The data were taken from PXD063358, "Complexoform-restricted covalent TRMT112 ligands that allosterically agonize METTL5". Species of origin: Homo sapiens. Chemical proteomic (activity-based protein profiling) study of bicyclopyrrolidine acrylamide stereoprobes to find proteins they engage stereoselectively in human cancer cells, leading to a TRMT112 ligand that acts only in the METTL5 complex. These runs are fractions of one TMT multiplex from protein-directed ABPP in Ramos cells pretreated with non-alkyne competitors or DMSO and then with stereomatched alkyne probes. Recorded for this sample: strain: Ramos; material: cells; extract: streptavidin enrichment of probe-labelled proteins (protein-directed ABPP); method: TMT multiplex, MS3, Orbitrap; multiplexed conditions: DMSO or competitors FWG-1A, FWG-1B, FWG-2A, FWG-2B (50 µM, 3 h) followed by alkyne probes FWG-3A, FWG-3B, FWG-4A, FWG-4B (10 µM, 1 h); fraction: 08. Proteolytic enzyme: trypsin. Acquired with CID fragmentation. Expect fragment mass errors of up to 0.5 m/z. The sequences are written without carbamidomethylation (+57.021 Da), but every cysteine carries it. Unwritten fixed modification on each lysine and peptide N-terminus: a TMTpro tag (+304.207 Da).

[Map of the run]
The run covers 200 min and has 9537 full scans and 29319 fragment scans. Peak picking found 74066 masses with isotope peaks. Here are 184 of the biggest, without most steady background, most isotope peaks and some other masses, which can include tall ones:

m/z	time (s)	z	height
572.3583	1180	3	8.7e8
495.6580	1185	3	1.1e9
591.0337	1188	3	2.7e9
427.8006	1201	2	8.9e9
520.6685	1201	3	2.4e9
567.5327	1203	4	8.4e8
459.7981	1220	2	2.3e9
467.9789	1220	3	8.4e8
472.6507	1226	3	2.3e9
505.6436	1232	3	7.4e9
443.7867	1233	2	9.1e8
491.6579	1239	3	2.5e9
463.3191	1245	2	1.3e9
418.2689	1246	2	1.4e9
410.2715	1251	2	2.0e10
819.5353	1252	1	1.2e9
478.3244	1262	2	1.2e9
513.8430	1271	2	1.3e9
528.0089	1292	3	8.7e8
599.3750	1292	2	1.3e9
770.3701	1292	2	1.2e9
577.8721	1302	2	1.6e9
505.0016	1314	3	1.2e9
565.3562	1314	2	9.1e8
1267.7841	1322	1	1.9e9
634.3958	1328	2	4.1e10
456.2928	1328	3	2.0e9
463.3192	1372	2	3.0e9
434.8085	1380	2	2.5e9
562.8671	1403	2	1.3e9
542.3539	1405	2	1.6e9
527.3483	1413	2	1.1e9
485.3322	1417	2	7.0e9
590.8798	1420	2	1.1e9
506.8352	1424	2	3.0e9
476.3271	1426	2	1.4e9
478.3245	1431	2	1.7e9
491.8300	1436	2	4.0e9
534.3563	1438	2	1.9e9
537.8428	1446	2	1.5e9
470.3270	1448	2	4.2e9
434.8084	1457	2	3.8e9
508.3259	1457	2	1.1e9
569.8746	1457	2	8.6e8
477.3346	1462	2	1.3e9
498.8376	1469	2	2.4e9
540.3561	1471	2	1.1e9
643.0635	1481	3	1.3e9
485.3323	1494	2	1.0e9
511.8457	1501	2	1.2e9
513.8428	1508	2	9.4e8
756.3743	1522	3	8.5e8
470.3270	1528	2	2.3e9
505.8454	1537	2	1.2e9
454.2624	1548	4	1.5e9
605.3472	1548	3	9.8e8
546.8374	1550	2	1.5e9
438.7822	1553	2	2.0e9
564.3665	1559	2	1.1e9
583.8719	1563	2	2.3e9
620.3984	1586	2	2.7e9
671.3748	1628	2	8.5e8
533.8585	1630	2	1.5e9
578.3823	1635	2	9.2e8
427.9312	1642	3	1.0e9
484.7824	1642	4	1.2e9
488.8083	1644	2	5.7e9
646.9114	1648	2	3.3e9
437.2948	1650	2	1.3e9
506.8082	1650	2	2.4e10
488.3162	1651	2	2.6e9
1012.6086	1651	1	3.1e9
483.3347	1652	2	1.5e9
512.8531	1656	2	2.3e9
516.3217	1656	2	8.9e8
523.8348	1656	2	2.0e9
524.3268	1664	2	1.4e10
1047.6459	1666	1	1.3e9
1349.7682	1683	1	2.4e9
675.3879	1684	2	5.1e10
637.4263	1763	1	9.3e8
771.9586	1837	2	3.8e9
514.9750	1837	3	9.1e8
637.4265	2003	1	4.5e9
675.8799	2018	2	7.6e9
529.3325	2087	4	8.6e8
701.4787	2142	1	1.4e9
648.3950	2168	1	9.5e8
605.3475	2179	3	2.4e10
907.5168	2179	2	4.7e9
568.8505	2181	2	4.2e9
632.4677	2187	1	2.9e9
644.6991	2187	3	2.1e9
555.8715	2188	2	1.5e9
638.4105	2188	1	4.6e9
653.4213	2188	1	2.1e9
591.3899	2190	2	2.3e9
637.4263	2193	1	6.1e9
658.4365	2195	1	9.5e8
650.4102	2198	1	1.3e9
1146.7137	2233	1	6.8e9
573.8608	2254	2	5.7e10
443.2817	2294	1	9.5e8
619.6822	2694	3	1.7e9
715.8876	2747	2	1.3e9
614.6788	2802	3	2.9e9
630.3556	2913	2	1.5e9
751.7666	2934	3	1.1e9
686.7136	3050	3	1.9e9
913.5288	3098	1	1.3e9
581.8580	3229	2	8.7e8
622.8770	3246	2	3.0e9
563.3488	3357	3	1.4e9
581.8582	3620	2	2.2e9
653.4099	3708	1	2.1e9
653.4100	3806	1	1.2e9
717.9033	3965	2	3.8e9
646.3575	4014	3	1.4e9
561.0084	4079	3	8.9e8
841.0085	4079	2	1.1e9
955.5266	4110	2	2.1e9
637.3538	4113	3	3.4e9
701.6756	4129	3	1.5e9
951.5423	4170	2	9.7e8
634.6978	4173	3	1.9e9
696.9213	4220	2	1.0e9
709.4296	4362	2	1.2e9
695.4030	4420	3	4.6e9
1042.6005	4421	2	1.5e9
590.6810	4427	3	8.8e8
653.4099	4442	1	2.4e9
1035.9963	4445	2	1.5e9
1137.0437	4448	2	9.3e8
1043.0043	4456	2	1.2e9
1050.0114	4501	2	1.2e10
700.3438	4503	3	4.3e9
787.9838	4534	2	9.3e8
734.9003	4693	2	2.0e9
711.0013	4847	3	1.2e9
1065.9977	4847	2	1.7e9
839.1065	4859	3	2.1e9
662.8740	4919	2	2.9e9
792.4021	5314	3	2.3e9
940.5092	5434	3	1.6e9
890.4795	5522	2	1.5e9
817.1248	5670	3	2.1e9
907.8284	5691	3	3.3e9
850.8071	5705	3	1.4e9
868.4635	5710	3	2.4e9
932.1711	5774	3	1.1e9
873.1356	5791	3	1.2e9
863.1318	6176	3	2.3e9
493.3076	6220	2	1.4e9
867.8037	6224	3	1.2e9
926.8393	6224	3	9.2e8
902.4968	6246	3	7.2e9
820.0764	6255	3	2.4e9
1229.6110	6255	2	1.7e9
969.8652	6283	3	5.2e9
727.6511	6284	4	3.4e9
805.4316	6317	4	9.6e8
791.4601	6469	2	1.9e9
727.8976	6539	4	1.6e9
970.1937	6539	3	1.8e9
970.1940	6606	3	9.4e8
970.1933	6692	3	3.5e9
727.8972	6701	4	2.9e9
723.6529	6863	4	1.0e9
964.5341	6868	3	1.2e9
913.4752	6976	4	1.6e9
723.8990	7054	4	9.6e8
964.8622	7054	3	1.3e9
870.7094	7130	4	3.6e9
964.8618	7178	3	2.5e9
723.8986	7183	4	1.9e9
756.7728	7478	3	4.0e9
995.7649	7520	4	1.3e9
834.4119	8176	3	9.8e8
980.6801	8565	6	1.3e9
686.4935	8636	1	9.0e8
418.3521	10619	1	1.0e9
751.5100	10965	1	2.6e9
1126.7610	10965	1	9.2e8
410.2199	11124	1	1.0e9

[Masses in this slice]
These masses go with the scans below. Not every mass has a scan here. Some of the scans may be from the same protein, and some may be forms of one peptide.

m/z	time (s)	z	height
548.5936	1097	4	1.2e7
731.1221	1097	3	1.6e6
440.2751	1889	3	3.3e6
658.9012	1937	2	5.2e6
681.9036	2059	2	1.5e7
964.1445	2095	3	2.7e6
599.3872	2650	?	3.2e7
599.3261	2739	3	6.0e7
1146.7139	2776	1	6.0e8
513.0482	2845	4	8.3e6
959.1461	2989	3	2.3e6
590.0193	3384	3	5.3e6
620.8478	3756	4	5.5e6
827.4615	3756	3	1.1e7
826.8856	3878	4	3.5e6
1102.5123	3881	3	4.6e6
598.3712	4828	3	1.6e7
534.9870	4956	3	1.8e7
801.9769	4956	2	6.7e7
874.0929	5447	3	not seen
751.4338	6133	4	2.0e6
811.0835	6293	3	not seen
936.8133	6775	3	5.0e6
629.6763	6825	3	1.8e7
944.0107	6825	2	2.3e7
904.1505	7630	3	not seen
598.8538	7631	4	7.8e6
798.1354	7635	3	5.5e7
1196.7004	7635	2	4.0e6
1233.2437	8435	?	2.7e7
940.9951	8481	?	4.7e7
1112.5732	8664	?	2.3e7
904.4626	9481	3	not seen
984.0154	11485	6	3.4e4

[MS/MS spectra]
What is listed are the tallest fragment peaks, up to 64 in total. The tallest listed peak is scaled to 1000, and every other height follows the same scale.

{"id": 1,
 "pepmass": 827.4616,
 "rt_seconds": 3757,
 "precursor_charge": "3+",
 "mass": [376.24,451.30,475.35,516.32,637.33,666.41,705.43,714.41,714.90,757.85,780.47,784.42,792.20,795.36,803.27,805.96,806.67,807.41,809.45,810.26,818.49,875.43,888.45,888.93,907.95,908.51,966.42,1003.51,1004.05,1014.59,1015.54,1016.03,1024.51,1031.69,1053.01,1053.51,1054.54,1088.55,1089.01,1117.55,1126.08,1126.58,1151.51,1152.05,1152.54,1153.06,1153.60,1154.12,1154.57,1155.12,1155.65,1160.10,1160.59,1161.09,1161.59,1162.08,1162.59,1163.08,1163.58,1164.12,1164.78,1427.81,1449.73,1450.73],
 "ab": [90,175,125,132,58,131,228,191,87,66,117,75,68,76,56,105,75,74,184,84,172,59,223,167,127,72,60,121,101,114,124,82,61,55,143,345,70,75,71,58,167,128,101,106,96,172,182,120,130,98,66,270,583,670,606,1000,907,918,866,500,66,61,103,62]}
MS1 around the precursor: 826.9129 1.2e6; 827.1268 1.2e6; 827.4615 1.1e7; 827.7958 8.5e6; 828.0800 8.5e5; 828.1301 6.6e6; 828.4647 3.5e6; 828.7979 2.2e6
Best match: AVTELGRPVAESWNSQK
Assignment confidence: very high
Protein: HLA class II histocompatibility antigen, DR beta 3 chain (HLA-DRB3, P79483)
Peak assignments: [(451.30, "y1"), (666.41, "y3"), (780.47, "y4"), (966.42, "y5"), (1053.51, "y6"), (1449.73, "y10"), (888.45, "y13 2+"), (1003.51, "y15 2+"), (1053.01, "y16 2+"), (376.24, "b1"), (475.35, "b2"), (705.43, "b4"), (818.49, "b5"), (875.43, "b6"), (1031.69, "b7"), (516.32, "b7 2+"), (1427.81, "b11"), (714.41, "b11 2+"), (757.85, "b12 2+"), (907.95, "b14 2+"), (1015.54, "b16 2+"), (1014.59, "b7-NH3"), (1054.54, "y6 13C"), (1450.73, "y10 13C")]

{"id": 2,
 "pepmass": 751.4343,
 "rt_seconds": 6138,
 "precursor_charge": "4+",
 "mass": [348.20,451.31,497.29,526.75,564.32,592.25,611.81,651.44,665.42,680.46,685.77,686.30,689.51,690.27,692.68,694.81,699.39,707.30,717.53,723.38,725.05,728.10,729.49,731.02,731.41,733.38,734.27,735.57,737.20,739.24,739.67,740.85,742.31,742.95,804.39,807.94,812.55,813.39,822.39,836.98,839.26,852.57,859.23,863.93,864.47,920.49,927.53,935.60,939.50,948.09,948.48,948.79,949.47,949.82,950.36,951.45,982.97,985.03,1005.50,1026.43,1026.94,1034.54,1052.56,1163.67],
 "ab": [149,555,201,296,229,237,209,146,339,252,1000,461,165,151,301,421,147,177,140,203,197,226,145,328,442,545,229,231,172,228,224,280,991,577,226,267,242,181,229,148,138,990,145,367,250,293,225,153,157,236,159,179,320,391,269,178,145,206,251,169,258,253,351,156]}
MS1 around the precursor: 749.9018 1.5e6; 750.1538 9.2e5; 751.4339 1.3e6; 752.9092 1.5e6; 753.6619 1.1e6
Best match: ITESSLVEITEHKDFTLK
Assignment confidence: very high
Protein: Protein SCAF11 (SCAF11, Q99590)
Peak assignments: [(451.31, "y1"), (564.32, "y2"), (665.42, "y3"), (812.55, "y4"), (927.53, "y5"), (863.93, "y9 2+"), (920.49, "y10 2+"), (985.03, "y11 2+"), (735.57, "b4"), (935.60, "b6"), (1163.67, "b8"), (689.51, "b10 2+"), (731.41, "b14 3+"), (804.39, "b5-H2O"), (680.46, "y6 2+ or b10-H2O 2+"), (822.39, "b5 or b12 2+"), (1034.54, "b7 or y12 2+")]

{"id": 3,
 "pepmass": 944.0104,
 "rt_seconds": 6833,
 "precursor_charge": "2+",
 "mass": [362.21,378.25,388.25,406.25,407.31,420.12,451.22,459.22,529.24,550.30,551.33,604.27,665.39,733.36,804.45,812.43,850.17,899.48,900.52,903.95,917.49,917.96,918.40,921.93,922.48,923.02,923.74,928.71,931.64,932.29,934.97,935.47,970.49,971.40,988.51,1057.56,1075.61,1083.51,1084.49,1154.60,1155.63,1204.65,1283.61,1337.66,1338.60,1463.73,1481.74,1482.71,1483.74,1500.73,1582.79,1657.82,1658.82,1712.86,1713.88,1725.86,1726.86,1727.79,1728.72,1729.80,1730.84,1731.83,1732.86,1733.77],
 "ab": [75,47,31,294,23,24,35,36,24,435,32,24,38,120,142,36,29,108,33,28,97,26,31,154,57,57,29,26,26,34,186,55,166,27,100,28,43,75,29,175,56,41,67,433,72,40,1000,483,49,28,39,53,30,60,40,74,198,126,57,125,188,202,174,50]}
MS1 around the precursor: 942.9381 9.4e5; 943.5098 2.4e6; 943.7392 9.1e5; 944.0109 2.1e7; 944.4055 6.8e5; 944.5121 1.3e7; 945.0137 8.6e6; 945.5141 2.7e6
Best match: TPTEALASFDYIVR
Assignment confidence: very high
Protein: Prostaglandin E synthase 2 (PTGES2, Q9H7Z7)
Peak assignments: [(550.30, "y4"), (665.39, "y5"), (812.43, "y6"), (970.49, "y8"), (1083.51, "y9"), (1154.60, "y10"), (1283.61, "y11"), (1481.74, "y13"), (406.25, "b1"), (604.27, "b3"), (733.36, "b4"), (804.45, "b5"), (917.49, "b6"), (988.51, "b7"), (1075.61, "b8"), (1337.66, "b10"), (1500.73, "b11"), (1712.86, "b13"), (1463.73, "y13-H2O"), (1057.56, "b8-H2O"), (1204.65, "b9-H2O"), (378.25, "a1"), (899.48, "y7 or b6-H2O"), (934.97, "precursor-H2O 2+"), (407.31, "b1 13C"), (551.33, "y4 13C"), (971.40, "y8 13C"), (1084.49, "y9 13C"), (1155.63, "y10 13C"), (1338.60, "b10 13C"), (1482.71, "y13 13C"), (1713.88, "b13 13C")]

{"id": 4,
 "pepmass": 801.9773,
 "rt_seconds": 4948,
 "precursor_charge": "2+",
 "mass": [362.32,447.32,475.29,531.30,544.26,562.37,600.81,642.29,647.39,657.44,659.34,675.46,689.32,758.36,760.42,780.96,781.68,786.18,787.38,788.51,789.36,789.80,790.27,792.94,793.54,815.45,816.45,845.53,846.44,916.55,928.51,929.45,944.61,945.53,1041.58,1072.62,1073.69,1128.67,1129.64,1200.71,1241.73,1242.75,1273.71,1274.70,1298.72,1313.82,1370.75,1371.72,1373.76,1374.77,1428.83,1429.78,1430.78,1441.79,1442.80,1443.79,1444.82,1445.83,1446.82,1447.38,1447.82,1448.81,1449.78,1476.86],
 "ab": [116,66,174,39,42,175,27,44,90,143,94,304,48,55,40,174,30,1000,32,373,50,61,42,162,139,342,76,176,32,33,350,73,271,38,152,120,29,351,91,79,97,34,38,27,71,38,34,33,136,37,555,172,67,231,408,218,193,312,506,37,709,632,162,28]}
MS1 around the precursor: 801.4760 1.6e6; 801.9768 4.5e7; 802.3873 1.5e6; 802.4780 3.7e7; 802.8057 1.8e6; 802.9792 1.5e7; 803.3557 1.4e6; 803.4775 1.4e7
Best match: GLSIIGVQQIDR
Assignment confidence: very high
Protein: Threonylcarbamoyladenosine tRNA methylthiotransferase (CDKAL1, Q5VV42)
Peak assignments: [(531.30, "y4"), (659.34, "y5"), (758.36, "y6"), (815.45, "y7"), (928.51, "y8"), (1041.58, "y9"), (1128.67, "y10"), (1241.73, "y11"), (362.32, "b1"), (475.29, "b2"), (562.37, "b3"), (675.46, "b4"), (788.51, "b5"), (845.53, "b6"), (944.61, "b7"), (1072.62, "b8"), (1200.71, "b9"), (1313.82, "b10"), (1428.83, "b11"), (642.29, "y5-NH3"), (544.26, "b3-H2O"), (657.44, "b4-H2O"), (447.32, "a2"), (647.39, "a4"), (916.55, "a7"), (792.94, "precursor-H2O 2+"), (789.36, "b5 13C"), (816.45, "y7 13C"), (846.44, "b6 13C"), (929.45, "y8 13C"), (945.53, "b7 13C"), (1073.69, "b8 13C"), (1129.64, "y10 13C"), (1242.75, "y11 13C"), (1429.78, "b11 13C")]

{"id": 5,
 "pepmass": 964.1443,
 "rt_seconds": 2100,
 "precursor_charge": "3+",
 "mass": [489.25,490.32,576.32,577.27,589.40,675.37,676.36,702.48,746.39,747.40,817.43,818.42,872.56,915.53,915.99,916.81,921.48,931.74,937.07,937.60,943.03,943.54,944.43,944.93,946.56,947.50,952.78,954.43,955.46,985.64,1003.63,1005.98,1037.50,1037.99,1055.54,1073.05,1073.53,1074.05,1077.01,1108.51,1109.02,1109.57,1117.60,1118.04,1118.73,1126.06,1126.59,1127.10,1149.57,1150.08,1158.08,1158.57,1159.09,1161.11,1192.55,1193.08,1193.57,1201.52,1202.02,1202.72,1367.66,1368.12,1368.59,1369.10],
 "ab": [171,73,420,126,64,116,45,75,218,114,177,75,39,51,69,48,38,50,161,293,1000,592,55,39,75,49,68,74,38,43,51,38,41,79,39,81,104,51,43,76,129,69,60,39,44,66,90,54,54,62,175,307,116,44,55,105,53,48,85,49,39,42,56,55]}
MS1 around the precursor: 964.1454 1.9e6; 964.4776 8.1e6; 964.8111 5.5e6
Best match: GQVLSTINTNQM[Oxidation]NNTHAAVSPCGR
Assignment confidence: very high
Protein: Transducin beta-like protein 2 (TBL2, Q9Y4P3)
Peak assignments: [(489.25, "y4"), (576.32, "y5"), (675.37, "y6"), (746.39, "y7"), (817.43, "y8"), (954.43, "y9"), (1055.54, "y10"), (589.40, "b3"), (702.48, "b4"), (1003.63, "b7"), (1117.60, "b8"), (1073.53, "b17 2+"), (1109.02, "b18 2+"), (1158.57, "b19 2+"), (1202.02, "b20 2+"), (872.56, "b6-H2O"), (985.64, "b7-H2O"), (577.27, "y5 13C"), (676.36, "y6 13C"), (747.40, "y7 13C"), (818.42, "y8 13C"), (955.46, "y9 13C")]

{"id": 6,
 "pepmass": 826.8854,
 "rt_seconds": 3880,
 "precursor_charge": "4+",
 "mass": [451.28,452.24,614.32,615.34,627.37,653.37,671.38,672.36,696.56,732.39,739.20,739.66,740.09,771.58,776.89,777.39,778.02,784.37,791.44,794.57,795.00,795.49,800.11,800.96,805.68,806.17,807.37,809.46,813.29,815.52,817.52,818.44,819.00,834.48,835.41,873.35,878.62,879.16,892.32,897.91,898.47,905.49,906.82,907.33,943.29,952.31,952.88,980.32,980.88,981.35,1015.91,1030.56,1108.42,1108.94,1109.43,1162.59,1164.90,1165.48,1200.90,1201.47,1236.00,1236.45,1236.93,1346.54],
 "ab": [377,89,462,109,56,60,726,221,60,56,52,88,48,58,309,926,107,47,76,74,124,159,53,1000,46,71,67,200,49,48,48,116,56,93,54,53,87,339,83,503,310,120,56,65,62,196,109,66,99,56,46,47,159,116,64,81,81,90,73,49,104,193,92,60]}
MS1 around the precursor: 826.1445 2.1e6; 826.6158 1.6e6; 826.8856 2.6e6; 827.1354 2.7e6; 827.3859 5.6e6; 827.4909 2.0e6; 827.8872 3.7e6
Best match: TWGCSHNNSDGEYM[Oxidation]AGQLAAYGYK
Assignment confidence: very high
Protein: Threonylcarbamoyladenosine tRNA methylthiotransferase (CDKAL1, Q5VV42)
Peak assignments: [(451.28, "y1"), (614.32, "y2"), (671.38, "y3"), (834.48, "y4"), (905.49, "y5"), (809.46, "b4"), (732.39, "b10 2+"), (906.82, "b13 2+"), (980.88, "b14 2+"), (1015.91, "b15 2+"), (1108.42, "b17 2+"), (1165.48, "b18 2+"), (1236.45, "b20 2+"), (653.37, "y3-H2O"), (817.52, "y4-NH3"), (791.44, "b4-H2O"), (897.91, "b13-H2O 2+"), (452.24, "y1 13C"), (615.34, "y2 13C"), (672.36, "y3 13C"), (835.41, "y4 13C")]

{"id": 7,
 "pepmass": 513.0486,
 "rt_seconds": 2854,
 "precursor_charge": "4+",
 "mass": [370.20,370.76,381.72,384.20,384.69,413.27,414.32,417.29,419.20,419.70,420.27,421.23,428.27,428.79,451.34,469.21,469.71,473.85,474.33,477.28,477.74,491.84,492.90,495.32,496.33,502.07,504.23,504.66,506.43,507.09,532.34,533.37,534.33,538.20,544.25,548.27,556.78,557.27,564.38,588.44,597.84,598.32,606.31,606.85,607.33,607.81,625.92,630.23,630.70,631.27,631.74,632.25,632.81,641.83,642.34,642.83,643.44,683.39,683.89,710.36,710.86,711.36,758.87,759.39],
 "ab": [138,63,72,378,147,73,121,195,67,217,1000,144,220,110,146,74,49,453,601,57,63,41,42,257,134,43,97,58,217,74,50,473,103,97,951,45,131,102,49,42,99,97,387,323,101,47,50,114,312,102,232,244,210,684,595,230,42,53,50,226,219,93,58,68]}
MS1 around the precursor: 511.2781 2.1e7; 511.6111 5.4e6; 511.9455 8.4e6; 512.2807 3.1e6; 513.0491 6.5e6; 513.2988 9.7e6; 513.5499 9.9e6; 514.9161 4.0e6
Best match: DLPHAVQETFKR
Assignment confidence: very high
Protein: Retinoblastoma-associated protein (RB1, P06400)
Peak assignments: [(556.78, "y6 2+"), (606.31, "y7 2+"), (641.83, "y8 2+"), (710.36, "y9 2+"), (474.33, "y9 3+"), (544.25, "y11 3+"), (420.27, "b1"), (384.20, "b4 2+"), (533.37, "b2 or b7 2+"), (421.23, "b1 13C")]

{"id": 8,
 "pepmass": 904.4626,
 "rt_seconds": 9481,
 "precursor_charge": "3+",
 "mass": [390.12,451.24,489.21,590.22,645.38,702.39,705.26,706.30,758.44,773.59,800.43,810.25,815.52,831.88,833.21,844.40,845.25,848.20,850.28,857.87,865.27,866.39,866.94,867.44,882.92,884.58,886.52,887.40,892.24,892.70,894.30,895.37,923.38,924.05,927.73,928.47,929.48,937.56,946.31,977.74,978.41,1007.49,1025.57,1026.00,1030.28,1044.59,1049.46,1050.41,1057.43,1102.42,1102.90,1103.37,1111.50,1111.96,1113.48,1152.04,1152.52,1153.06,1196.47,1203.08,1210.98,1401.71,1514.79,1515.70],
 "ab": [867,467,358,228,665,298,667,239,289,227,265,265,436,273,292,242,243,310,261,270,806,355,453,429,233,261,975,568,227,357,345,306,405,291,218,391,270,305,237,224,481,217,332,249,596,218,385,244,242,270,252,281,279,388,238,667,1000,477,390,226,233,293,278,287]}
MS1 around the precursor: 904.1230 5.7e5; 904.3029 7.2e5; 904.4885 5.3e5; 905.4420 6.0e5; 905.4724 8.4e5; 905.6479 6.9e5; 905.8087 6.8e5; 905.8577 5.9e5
Best match: NLLGLLDNDEIM[Oxidation]ALCDTVTNR with an M+1 precursor
Assignment confidence: very high
Protein: Uncharacterized protein C3orf38 (C3orf38, Q5JPI3)
Peak assignments: [(390.12, "y3"), (489.21, "y4"), (590.22, "y5"), (705.26, "y6"), (865.27, "y7"), (978.41, "y8"), (1049.46, "y9"), (1196.47, "y10"), (892.24, "y15 2+"), (645.38, "b3"), (702.39, "b4"), (815.52, "b5"), (928.47, "b6"), (1401.71, "b10"), (1514.79, "b11"), (831.88, "b12 2+"), (866.94, "b13 2+"), (923.38, "b14 2+"), (1111.96, "b17 2+"), (882.92, "y15-H2O 2+"), (1025.57, "b7-H2O"), (857.87, "b13-H2O 2+"), (1102.42, "b17-H2O 2+"), (1152.04, "b18-H2O 2+"), (706.30, "y6 13C"), (866.39, "y7 13C"), (929.48, "b6 13C"), (1050.41, "y9 13C"), (1515.70, "b11 13C")]

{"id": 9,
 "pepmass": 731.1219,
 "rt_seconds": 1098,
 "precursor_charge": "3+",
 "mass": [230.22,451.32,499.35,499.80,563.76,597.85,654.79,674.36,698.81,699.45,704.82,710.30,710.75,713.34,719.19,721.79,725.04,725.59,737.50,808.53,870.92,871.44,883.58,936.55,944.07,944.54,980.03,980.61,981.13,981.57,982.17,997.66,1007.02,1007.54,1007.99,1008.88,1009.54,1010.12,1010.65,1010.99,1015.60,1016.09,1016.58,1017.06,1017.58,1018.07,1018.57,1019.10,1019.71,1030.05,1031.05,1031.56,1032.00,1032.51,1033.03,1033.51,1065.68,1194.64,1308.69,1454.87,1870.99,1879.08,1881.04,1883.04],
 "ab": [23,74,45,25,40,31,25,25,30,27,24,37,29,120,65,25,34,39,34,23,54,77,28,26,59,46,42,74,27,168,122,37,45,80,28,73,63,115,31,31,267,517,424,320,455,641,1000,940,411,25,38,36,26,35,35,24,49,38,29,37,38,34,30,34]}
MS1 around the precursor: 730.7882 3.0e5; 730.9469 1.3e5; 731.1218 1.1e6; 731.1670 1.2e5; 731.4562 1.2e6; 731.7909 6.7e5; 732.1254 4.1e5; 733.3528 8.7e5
Best match: KAQEENKK
Assignment confidence: high
Protein: Threonylcarbamoyladenosine tRNA methylthiotransferase (CDKAL1, Q5VV42)
Peak assignments: [(451.32, "y1"), (883.58, "y2"), (997.66, "y3"), (499.35, "y3 2+"), (563.76, "y4 2+"), (1454.87, "y7"), (737.50, "b1"), (808.53, "b2"), (936.55, "b3"), (1065.68, "b4"), (1194.64, "b5"), (597.85, "b5 2+"), (1308.69, "b6"), (654.79, "b6 2+"), (980.61, "y3-NH3")]

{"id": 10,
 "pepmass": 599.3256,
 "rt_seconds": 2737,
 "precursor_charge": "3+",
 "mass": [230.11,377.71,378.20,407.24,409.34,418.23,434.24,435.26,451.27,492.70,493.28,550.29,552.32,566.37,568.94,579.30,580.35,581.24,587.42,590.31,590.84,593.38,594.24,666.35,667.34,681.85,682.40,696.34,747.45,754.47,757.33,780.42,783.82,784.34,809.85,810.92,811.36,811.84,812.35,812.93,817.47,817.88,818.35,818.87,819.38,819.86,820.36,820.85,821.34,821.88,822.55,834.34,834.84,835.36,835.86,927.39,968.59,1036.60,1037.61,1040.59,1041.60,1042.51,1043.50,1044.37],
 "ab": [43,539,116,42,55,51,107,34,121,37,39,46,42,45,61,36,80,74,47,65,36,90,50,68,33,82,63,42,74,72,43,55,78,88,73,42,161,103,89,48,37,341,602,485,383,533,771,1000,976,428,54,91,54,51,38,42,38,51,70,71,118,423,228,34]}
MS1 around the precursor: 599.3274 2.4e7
Best match: EYCVADFKR
Assignment confidence: high
Protein: Threonylcarbamoyladenosine tRNA methylthiotransferase (CDKAL1, Q5VV42)
Peak assignments: [(754.47, "y3"), (377.71, "y3 2+"), (681.85, "y8 2+"), (434.24, "b1"), (757.33, "b3"), (927.39, "b5"), (1042.51, "b6"), (811.36, "b8 2+"), (579.30, "b2-H2O"), (593.38, "precursor-H2O 3+"), (1043.50, "b6 13C")]

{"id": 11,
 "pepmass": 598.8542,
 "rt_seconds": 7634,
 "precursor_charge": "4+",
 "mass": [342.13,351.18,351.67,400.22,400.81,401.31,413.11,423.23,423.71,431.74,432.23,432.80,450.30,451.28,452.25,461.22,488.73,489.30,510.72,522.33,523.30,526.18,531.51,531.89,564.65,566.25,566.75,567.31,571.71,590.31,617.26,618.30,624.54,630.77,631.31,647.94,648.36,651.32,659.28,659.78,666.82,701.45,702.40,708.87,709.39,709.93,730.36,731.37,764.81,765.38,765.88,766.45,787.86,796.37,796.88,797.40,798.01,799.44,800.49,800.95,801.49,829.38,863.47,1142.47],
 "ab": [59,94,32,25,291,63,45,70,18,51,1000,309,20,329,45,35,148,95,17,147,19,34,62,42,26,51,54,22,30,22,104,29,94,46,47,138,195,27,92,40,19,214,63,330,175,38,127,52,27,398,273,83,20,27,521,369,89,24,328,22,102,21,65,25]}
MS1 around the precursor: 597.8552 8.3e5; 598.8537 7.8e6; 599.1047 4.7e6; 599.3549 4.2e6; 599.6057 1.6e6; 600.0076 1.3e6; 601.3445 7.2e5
Best match: ALIVVPYAEGVIPDEAK
Assignment confidence: very high
Protein: Serine/arginine-rich splicing factor 11 (SRSF11, Q05519)
Peak assignments: [(451.28, "y1"), (522.33, "y2"), (651.32, "y3"), (863.47, "y5"), (432.23, "y5 2+"), (488.73, "y6 2+"), (796.88, "y12 2+"), (489.30, "b2"), (701.45, "b4"), (351.18, "b4 2+"), (800.49, "b5"), (400.81, "b5 2+"), (659.28, "b10 2+"), (708.87, "b11 2+"), (765.38, "b12 2+"), (461.22, "a2"), (452.25, "y1 13C"), (523.30, "y2 13C"), (702.40, "b4 13C")]

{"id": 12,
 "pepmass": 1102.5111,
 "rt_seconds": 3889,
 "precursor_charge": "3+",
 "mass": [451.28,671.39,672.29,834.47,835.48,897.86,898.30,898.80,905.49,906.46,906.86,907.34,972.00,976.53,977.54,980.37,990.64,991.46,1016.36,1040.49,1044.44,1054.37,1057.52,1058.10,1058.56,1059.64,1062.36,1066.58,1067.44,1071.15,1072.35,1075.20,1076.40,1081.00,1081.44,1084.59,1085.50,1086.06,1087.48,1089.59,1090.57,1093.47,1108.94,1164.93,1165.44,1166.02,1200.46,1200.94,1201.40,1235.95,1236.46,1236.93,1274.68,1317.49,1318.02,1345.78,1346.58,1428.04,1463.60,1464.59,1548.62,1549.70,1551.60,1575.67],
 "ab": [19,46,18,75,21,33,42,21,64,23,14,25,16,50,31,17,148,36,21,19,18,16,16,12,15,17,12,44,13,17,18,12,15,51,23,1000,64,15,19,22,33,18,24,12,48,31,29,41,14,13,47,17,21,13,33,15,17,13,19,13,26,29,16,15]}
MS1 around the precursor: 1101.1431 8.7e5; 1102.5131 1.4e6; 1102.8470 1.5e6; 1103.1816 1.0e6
Best match: TWGCSHNNSDGEYM[Oxidation]AGQLAAYGYK with an M+1 precursor
Assignment confidence: low
Other contenders: TWGCSHN[Deamidated]NSDGEYM[Oxidation]AGQLAAYGYK - very low; TWGCSHNN[Deamidated]SDGEYM[Oxidation]AGQLAAYGYK - very low
Either deamidation, or the instrument picked a heavier isotope.
Protein: Threonylcarbamoyladenosine tRNA methylthiotransferase (CDKAL1, Q5VV42)
Peak assignments under the best match: [(671.39, "y3"), (834.47, "y4"), (905.49, "y5"), (976.53, "y6"), (1089.59, "y7"), (1274.68, "y9"), (897.86, "b13-H2O 2+"), (672.29, "y3 13C"), (835.48, "y4 13C"), (906.46, "y5 13C"), (977.54, "y6 13C")]

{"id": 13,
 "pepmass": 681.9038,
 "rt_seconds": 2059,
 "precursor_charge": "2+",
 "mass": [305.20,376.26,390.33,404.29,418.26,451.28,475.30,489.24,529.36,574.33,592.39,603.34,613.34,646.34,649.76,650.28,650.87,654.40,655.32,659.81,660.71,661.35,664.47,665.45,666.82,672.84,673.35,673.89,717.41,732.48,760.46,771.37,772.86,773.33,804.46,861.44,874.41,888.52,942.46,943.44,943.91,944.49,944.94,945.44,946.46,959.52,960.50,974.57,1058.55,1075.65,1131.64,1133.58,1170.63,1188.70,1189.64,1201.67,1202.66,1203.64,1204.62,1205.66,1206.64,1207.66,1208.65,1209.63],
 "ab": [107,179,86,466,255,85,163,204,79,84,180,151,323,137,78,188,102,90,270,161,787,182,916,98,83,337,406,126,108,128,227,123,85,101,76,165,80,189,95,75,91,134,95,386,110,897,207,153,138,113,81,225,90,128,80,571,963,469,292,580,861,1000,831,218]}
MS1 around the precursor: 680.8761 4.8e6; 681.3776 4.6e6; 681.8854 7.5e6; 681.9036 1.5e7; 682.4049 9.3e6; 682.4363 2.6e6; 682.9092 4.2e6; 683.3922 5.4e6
Best match: VAQNSGLTLR
Assignment confidence: very high
Protein: Fanconi anemia group G protein (FANCG, O15287)
Peak assignments: [(646.34, "y6"), (760.46, "y7"), (888.52, "y8"), (959.52, "y9"), (404.29, "b1"), (475.30, "b2"), (603.34, "b3"), (717.41, "b4"), (804.46, "b5"), (861.44, "b6"), (974.57, "b7"), (1075.65, "b8"), (1188.70, "b9"), (1058.55, "b8-NH3"), (1170.63, "b9-H2O"), (376.26, "a1"), (672.84, "precursor-H2O 2+"), (960.50, "y9 13C"), (1189.64, "b9 13C")]

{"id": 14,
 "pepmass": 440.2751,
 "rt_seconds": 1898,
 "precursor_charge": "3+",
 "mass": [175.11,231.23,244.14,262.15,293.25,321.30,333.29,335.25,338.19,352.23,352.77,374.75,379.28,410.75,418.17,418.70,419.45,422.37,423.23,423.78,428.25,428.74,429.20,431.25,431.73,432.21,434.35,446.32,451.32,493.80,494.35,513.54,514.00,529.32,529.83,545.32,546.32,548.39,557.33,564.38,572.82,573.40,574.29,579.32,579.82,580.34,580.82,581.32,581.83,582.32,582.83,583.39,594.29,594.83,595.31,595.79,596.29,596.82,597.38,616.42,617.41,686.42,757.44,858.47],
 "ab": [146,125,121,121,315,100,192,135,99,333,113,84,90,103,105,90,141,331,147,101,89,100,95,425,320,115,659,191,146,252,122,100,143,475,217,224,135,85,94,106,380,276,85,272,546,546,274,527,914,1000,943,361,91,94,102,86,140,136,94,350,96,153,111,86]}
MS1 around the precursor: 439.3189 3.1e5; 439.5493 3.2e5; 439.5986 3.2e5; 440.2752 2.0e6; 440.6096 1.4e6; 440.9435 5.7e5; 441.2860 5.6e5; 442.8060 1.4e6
Best match: RLEAVLASR
Assignment confidence: very high
Protein: Nucleolar complex protein 4 homolog (NOC4L, Q9BVI4)
Peak assignments: [(175.11, "y1"), (262.15, "y2"), (333.29, "y3"), (446.32, "y4"), (545.32, "y5"), (616.42, "y6"), (858.47, "y8"), (231.23, "b1 2+"), (352.23, "b3 2+"), (493.80, "b6 2+"), (529.32, "b7 2+"), (572.82, "b8 2+"), (244.14, "y2-H2O"), (686.42, "b3-NH3"), (434.35, "precursor-H2O 3+"), (617.41, "y6 13C")]

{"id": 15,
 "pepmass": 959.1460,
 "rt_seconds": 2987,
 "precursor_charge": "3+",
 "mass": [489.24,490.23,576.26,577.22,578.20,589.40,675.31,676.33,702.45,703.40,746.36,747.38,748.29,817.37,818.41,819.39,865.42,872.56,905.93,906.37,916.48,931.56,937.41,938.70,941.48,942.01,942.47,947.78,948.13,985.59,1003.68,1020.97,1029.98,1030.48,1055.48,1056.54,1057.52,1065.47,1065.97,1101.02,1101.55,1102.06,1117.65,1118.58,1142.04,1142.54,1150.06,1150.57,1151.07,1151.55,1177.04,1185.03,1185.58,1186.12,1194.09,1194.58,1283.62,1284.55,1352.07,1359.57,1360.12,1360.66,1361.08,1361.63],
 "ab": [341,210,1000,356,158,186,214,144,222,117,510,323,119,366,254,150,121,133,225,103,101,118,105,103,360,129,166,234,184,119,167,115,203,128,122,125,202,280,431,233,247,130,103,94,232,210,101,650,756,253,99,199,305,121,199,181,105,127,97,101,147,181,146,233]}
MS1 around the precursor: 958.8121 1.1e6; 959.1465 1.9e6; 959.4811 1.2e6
Best match: GQVLSTINTNQMNNTHAAVSPCGR with an M+1 precursor
Assignment confidence: low
Other contenders: GQVLSTINTN[Deamidated]QMNNTHAAVSPCGR - very low; GQVLSTIN[Deamidated]TNQMNNTHAAVSPCGR - very low; GQVLSTINTNQMNN[Deamidated]THAAVSPCGR - very low
Either deamidation, or the instrument picked a heavier isotope.
Protein: Transducin beta-like protein 2 (TBL2, Q9Y4P3)
Peak assignments under the best match: [(489.24, "y4"), (576.26, "y5"), (675.31, "y6"), (746.36, "y7"), (817.37, "y8"), (1055.48, "y10"), (1283.62, "y12"), (589.40, "b3"), (702.45, "b4"), (1003.68, "b7"), (1117.65, "b8"), (1029.98, "b16 2+"), (1101.02, "b18 2+"), (1150.57, "b19 2+"), (1194.09, "b20 2+"), (937.41, "y9-NH3"), (985.59, "b7-H2O"), (577.22, "y5 13C"), (703.40, "b4 13C"), (747.38, "y7 13C")]

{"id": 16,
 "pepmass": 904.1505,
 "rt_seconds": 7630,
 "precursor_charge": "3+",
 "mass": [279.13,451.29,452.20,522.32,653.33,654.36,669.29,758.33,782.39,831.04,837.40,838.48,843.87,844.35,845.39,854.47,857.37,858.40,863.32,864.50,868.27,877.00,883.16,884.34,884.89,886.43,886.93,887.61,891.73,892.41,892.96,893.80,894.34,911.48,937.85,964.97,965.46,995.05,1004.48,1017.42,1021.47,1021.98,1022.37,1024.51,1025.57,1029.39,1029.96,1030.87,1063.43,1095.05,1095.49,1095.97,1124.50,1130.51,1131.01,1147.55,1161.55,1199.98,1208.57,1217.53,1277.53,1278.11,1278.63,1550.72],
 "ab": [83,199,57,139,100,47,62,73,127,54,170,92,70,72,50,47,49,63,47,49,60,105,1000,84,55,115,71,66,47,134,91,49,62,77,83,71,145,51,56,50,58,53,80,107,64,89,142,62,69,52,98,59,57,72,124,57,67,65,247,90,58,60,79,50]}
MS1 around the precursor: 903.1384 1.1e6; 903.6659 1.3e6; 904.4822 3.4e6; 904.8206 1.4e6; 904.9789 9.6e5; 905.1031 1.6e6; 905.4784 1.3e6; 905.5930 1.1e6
Best match: LGM[Oxidation]TNPPYILEHLEEMAK
Assignment confidence: very high
Protein: Threonylcarbamoyladenosine tRNA methylthiotransferase (CDKAL1, Q5VV42)
Peak assignments: [(451.29, "y1"), (522.32, "y2"), (653.33, "y3"), (782.39, "y4"), (911.48, "y5"), (1024.51, "y6"), (1161.55, "y7"), (937.85, "y13 2+"), (1147.55, "y17 2+"), (837.40, "b5"), (843.87, "b12 2+"), (965.46, "b14 2+"), (1029.96, "b15 2+"), (1095.49, "b16 2+"), (1131.01, "b17 2+"), (894.34, "y5-NH3"), (452.20, "y1 13C"), (838.48, "b5 13C"), (1025.57, "y6 13C")]

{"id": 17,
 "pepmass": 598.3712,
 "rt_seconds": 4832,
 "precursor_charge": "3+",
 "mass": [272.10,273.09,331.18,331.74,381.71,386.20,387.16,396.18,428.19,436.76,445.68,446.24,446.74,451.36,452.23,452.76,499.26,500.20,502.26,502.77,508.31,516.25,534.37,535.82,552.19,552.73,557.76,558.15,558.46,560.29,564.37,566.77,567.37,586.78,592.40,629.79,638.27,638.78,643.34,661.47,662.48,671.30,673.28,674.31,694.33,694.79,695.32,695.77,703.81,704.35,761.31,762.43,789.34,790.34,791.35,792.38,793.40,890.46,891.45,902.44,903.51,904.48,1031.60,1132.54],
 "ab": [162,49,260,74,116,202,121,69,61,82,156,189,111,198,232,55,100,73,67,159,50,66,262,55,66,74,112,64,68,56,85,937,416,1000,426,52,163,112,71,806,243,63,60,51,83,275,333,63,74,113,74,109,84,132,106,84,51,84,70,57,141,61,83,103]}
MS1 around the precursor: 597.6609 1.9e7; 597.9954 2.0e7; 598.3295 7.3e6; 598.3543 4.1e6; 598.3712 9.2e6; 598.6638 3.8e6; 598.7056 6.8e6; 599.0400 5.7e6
Best match: LTAEAIQTPLK
Assignment confidence: very high
Protein: Borealin (CDCA8, Q53HL2)
Peak assignments: [(451.36, "y1"), (564.37, "y2"), (661.47, "y3"), (331.18, "y3 2+"), (762.43, "y4"), (381.71, "y4 2+"), (890.46, "y5"), (446.24, "y5 2+"), (502.77, "y6 2+"), (638.27, "y9 2+"), (790.34, "b5"), (903.51, "b6"), (452.23, "b6 2+"), (1031.60, "b7"), (516.25, "b7 2+"), (1132.54, "b8"), (566.77, "b8 2+"), (592.40, "precursor-H2O 3+"), (662.48, "y3 13C"), (904.48, "b6 13C")]

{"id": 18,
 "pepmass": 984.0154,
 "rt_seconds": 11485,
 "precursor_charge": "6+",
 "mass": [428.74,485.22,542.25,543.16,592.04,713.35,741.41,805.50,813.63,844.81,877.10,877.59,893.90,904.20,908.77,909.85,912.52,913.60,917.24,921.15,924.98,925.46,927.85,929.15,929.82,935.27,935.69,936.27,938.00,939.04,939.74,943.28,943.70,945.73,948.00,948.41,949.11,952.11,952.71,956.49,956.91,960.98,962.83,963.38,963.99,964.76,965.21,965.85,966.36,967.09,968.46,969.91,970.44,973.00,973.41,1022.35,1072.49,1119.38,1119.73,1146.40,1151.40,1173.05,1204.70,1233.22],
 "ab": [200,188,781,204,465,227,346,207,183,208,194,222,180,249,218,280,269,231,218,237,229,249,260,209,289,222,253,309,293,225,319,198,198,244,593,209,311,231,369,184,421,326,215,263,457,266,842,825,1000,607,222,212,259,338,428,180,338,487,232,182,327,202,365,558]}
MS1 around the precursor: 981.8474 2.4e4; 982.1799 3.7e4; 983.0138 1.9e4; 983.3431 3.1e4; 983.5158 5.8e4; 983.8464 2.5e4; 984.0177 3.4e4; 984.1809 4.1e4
Best match: none found

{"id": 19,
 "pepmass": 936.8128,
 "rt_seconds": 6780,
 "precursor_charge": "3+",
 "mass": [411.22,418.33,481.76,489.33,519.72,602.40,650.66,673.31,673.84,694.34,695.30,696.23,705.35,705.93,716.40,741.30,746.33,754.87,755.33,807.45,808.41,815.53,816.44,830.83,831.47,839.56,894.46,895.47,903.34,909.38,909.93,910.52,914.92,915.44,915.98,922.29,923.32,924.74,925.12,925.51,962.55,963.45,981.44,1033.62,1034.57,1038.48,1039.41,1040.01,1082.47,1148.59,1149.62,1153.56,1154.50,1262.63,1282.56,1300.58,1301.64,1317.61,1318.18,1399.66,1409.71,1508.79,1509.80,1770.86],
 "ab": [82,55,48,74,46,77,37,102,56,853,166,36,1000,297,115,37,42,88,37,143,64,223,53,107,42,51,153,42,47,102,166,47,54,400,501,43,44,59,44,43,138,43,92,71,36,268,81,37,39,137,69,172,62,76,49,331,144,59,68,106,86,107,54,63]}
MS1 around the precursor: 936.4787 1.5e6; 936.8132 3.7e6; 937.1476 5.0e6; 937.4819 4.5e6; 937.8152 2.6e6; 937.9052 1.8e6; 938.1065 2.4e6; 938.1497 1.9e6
Best match: LALNVM[Oxidation]ADNFVFDGSSLPADVHR
Assignment confidence: very high
Protein: Lipid scramblase CLPTM1L (CLPTM1L, Q96KA5)
Peak assignments: [(411.22, "y3"), (694.34, "y6"), (807.45, "y7"), (894.46, "y8"), (981.44, "y9"), (1038.48, "y10"), (519.72, "y10 2+"), (1153.56, "y11"), (1300.58, "y12"), (650.66, "y12 2+"), (1399.66, "y13"), (830.83, "y15 2+"), (418.33, "b1"), (489.33, "b2"), (602.40, "b3"), (716.40, "b4"), (815.53, "b5"), (962.55, "b6"), (1033.62, "b7"), (1148.59, "b8"), (1262.63, "b9"), (1409.71, "b10"), (705.35, "b10 2+"), (1508.79, "b11"), (754.87, "b11 2+"), (1770.86, "b13"), (1317.61, "b22 2+"), (1282.56, "y12-H2O"), (695.30, "y6 13C"), (808.41, "y7 13C"), (816.44, "b5 13C"), (895.47, "y8 13C"), (1034.57, "b7 13C"), (1039.41, "y10 13C"), (1149.62, "b8 13C"), (1154.50, "y11 13C"), (1301.64, "y12 13C"), (1509.80, "b11 13C")]

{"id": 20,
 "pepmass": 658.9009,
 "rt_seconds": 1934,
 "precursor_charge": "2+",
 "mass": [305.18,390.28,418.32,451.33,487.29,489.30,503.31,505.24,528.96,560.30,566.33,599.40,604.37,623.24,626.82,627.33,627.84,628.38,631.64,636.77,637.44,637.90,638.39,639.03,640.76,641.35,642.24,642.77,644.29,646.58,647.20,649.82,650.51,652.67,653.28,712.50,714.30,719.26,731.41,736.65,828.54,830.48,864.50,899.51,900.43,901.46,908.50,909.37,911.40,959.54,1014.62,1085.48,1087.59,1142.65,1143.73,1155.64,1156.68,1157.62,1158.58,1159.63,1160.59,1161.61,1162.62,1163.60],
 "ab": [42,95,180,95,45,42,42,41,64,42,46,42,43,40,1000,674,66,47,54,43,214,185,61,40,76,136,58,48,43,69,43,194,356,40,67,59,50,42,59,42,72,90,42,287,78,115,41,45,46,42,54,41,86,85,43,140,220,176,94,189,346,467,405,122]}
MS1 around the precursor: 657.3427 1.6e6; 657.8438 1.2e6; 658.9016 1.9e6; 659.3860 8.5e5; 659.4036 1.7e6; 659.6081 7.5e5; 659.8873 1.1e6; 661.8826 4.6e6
Best match: IANQVAIQR
Assignment confidence: very high
Protein: Bromodomain-containing protein 1 (BRD1, O95696)
Peak assignments: [(487.29, "y4"), (828.54, "y7"), (899.51, "y8"), (418.32, "b1"), (489.30, "b2"), (731.41, "b4"), (830.48, "b5"), (901.46, "b6"), (1014.62, "b7"), (1142.65, "b8"), (390.28, "a1"), (649.82, "precursor-H2O 2+"), (900.43, "y8 13C"), (1143.73, "b8 13C")]

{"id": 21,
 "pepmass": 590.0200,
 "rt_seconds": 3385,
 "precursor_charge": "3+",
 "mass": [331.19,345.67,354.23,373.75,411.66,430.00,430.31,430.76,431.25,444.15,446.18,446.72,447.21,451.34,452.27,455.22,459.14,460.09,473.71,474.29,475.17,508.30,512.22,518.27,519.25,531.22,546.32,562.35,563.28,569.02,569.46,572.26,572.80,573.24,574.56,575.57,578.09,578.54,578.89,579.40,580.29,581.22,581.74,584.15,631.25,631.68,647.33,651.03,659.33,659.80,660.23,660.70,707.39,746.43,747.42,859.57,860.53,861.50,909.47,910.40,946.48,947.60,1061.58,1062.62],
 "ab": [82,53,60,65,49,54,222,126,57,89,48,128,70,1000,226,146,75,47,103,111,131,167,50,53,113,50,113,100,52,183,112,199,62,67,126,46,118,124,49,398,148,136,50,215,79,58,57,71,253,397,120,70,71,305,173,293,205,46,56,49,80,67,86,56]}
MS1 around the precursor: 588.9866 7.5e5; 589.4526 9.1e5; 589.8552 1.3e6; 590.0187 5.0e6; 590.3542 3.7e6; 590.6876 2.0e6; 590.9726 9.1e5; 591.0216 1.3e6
Best match: QLTVLSDQQK
Assignment confidence: very high
Protein: Exportin-T (XPOT, O43592)
Peak assignments: [(451.34, "y1"), (579.40, "y2"), (707.39, "y3"), (909.47, "y5"), (455.22, "y5 2+"), (546.32, "b2"), (647.33, "b3"), (746.43, "b4"), (859.57, "b5"), (430.31, "b5 2+"), (946.48, "b6"), (474.29, "b6 2+"), (1061.58, "b7"), (659.80, "b9 2+"), (562.35, "y2-NH3"), (584.15, "precursor-H2O 3+"), (452.27, "y1 13C"), (580.29, "y2 13C"), (747.42, "b4 13C"), (860.53, "b5 13C"), (1062.62, "b7 13C")]

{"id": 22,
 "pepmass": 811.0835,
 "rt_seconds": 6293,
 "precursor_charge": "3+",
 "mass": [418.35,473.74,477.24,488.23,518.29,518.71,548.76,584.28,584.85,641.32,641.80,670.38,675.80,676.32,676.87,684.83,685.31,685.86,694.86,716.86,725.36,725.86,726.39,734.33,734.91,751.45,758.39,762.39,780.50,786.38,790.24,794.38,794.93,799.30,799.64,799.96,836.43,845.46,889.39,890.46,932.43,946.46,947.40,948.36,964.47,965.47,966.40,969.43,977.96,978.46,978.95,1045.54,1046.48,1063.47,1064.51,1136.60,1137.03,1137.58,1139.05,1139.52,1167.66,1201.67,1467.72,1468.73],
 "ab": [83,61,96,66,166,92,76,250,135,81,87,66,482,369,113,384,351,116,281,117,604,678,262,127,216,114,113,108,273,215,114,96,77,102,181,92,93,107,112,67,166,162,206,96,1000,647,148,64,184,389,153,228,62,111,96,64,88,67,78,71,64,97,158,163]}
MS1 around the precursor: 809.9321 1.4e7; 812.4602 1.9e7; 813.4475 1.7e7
Best match: no confident match

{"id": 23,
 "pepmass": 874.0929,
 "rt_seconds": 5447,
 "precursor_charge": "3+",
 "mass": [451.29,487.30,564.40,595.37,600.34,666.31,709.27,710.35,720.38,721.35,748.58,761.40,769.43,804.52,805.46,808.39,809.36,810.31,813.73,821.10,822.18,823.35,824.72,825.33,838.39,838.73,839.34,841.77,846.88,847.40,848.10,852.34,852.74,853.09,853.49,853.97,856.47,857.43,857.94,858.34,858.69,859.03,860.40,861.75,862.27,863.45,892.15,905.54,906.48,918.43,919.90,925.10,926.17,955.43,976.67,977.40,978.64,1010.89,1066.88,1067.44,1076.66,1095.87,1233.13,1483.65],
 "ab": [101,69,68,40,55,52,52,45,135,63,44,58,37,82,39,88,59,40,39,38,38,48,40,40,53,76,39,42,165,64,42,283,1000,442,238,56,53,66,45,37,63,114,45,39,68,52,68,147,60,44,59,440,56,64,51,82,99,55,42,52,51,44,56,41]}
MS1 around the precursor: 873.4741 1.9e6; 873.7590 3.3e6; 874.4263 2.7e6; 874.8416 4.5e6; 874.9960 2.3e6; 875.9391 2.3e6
Best match: YGALVFM[Oxidation]DECHATGFLGPTGR with an M+1 precursor
Assignment confidence: high
Protein: 2-amino-3-ketobutyrate coenzyme A ligase, mitochondrial (GCAT, O75600)
Peak assignments: [(487.30, "y5"), (600.34, "y6"), (804.52, "y8"), (905.54, "y9"), (976.67, "y10"), (1076.66, "y20 2+"), (808.39, "b5"), (857.94, "b12 2+"), (805.46, "y8 13C"), (809.36, "b5 13C")]

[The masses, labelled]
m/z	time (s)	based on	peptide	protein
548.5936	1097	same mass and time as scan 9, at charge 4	KAQEENKK	CDKAL1
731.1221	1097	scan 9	KAQEENKK	CDKAL1
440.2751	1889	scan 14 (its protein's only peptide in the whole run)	RLEAVLASR	NOC4L (rests on one peptide)
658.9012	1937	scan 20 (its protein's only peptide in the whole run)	IANQVAIQR	BRD1 (rests on one peptide)
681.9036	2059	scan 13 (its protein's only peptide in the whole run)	VAQNSGLTLR	FANCG (rests on one peptide)
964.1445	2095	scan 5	GQVLSTINTNQM[Oxidation]NNTHAAVSPCGR	TBL2
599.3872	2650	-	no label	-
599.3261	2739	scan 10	EYCVADFKR	CDKAL1
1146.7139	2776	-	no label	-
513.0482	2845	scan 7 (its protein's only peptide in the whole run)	DLPHAVQETFKR	RB1 (rests on one peptide)
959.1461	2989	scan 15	GQVLSTINTNQMNNTHAAVSPCGR with an M+1 precursor (uncertain)	TBL2
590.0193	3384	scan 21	QLTVLSDQQK	XPOT
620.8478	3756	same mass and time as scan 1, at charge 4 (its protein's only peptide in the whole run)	AVTELGRPVAESWNSQK	HLA-DRB3 (rests on one peptide)
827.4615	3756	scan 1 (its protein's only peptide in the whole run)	AVTELGRPVAESWNSQK	HLA-DRB3 (rests on one peptide)
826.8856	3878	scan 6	TWGCSHNNSDGEYM[Oxidation]AGQLAAYGYK	CDKAL1
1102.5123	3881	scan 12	TWGCSHNNSDGEYM[Oxidation]AGQLAAYGYK with an M+1 precursor (uncertain)	CDKAL1
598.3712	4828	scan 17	LTAEAIQTPLK	CDCA8
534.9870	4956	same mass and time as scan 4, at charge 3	GLSIIGVQQIDR	CDKAL1
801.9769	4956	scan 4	GLSIIGVQQIDR	CDKAL1
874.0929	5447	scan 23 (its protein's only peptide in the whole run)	YGALVFM[Oxidation]DECHATGFLGPTGR with an M+1 precursor	GCAT (rests on one peptide)
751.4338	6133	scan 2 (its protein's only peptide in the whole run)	ITESSLVEITEHKDFTLK	SCAF11 (rests on one peptide)
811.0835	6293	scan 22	no label	-
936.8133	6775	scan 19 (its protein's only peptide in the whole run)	LALNVM[Oxidation]ADNFVFDGSSLPADVHR	CLPTM1L (rests on one peptide)
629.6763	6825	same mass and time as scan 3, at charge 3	TPTEALASFDYIVR	PTGES2
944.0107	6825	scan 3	TPTEALASFDYIVR	PTGES2
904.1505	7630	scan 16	LGM[Oxidation]TNPPYILEHLEEMAK	CDKAL1
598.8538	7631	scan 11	ALIVVPYAEGVIPDEAK	SRSF11
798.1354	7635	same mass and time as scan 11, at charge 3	ALIVVPYAEGVIPDEAK	SRSF11
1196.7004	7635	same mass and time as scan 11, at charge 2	ALIVVPYAEGVIPDEAK	SRSF11
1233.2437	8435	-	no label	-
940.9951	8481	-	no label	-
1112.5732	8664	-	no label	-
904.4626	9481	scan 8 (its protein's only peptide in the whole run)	NLLGLLDNDEIM[Oxidation]ALCDTVTNR with an M+1 precursor	C3orf38 (rests on one peptide)
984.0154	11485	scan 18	no label	-

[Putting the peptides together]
- Scans 4, 6, 9, 10, 12 and 16: 5 peptides of Threonylcarbamoyladenosine tRNA methylthiotransferase (CDKAL1, Q5VV42). These scans cover residues 70-93, 125-132, 151-162, 290-307 and 336-344 of its 579 residues.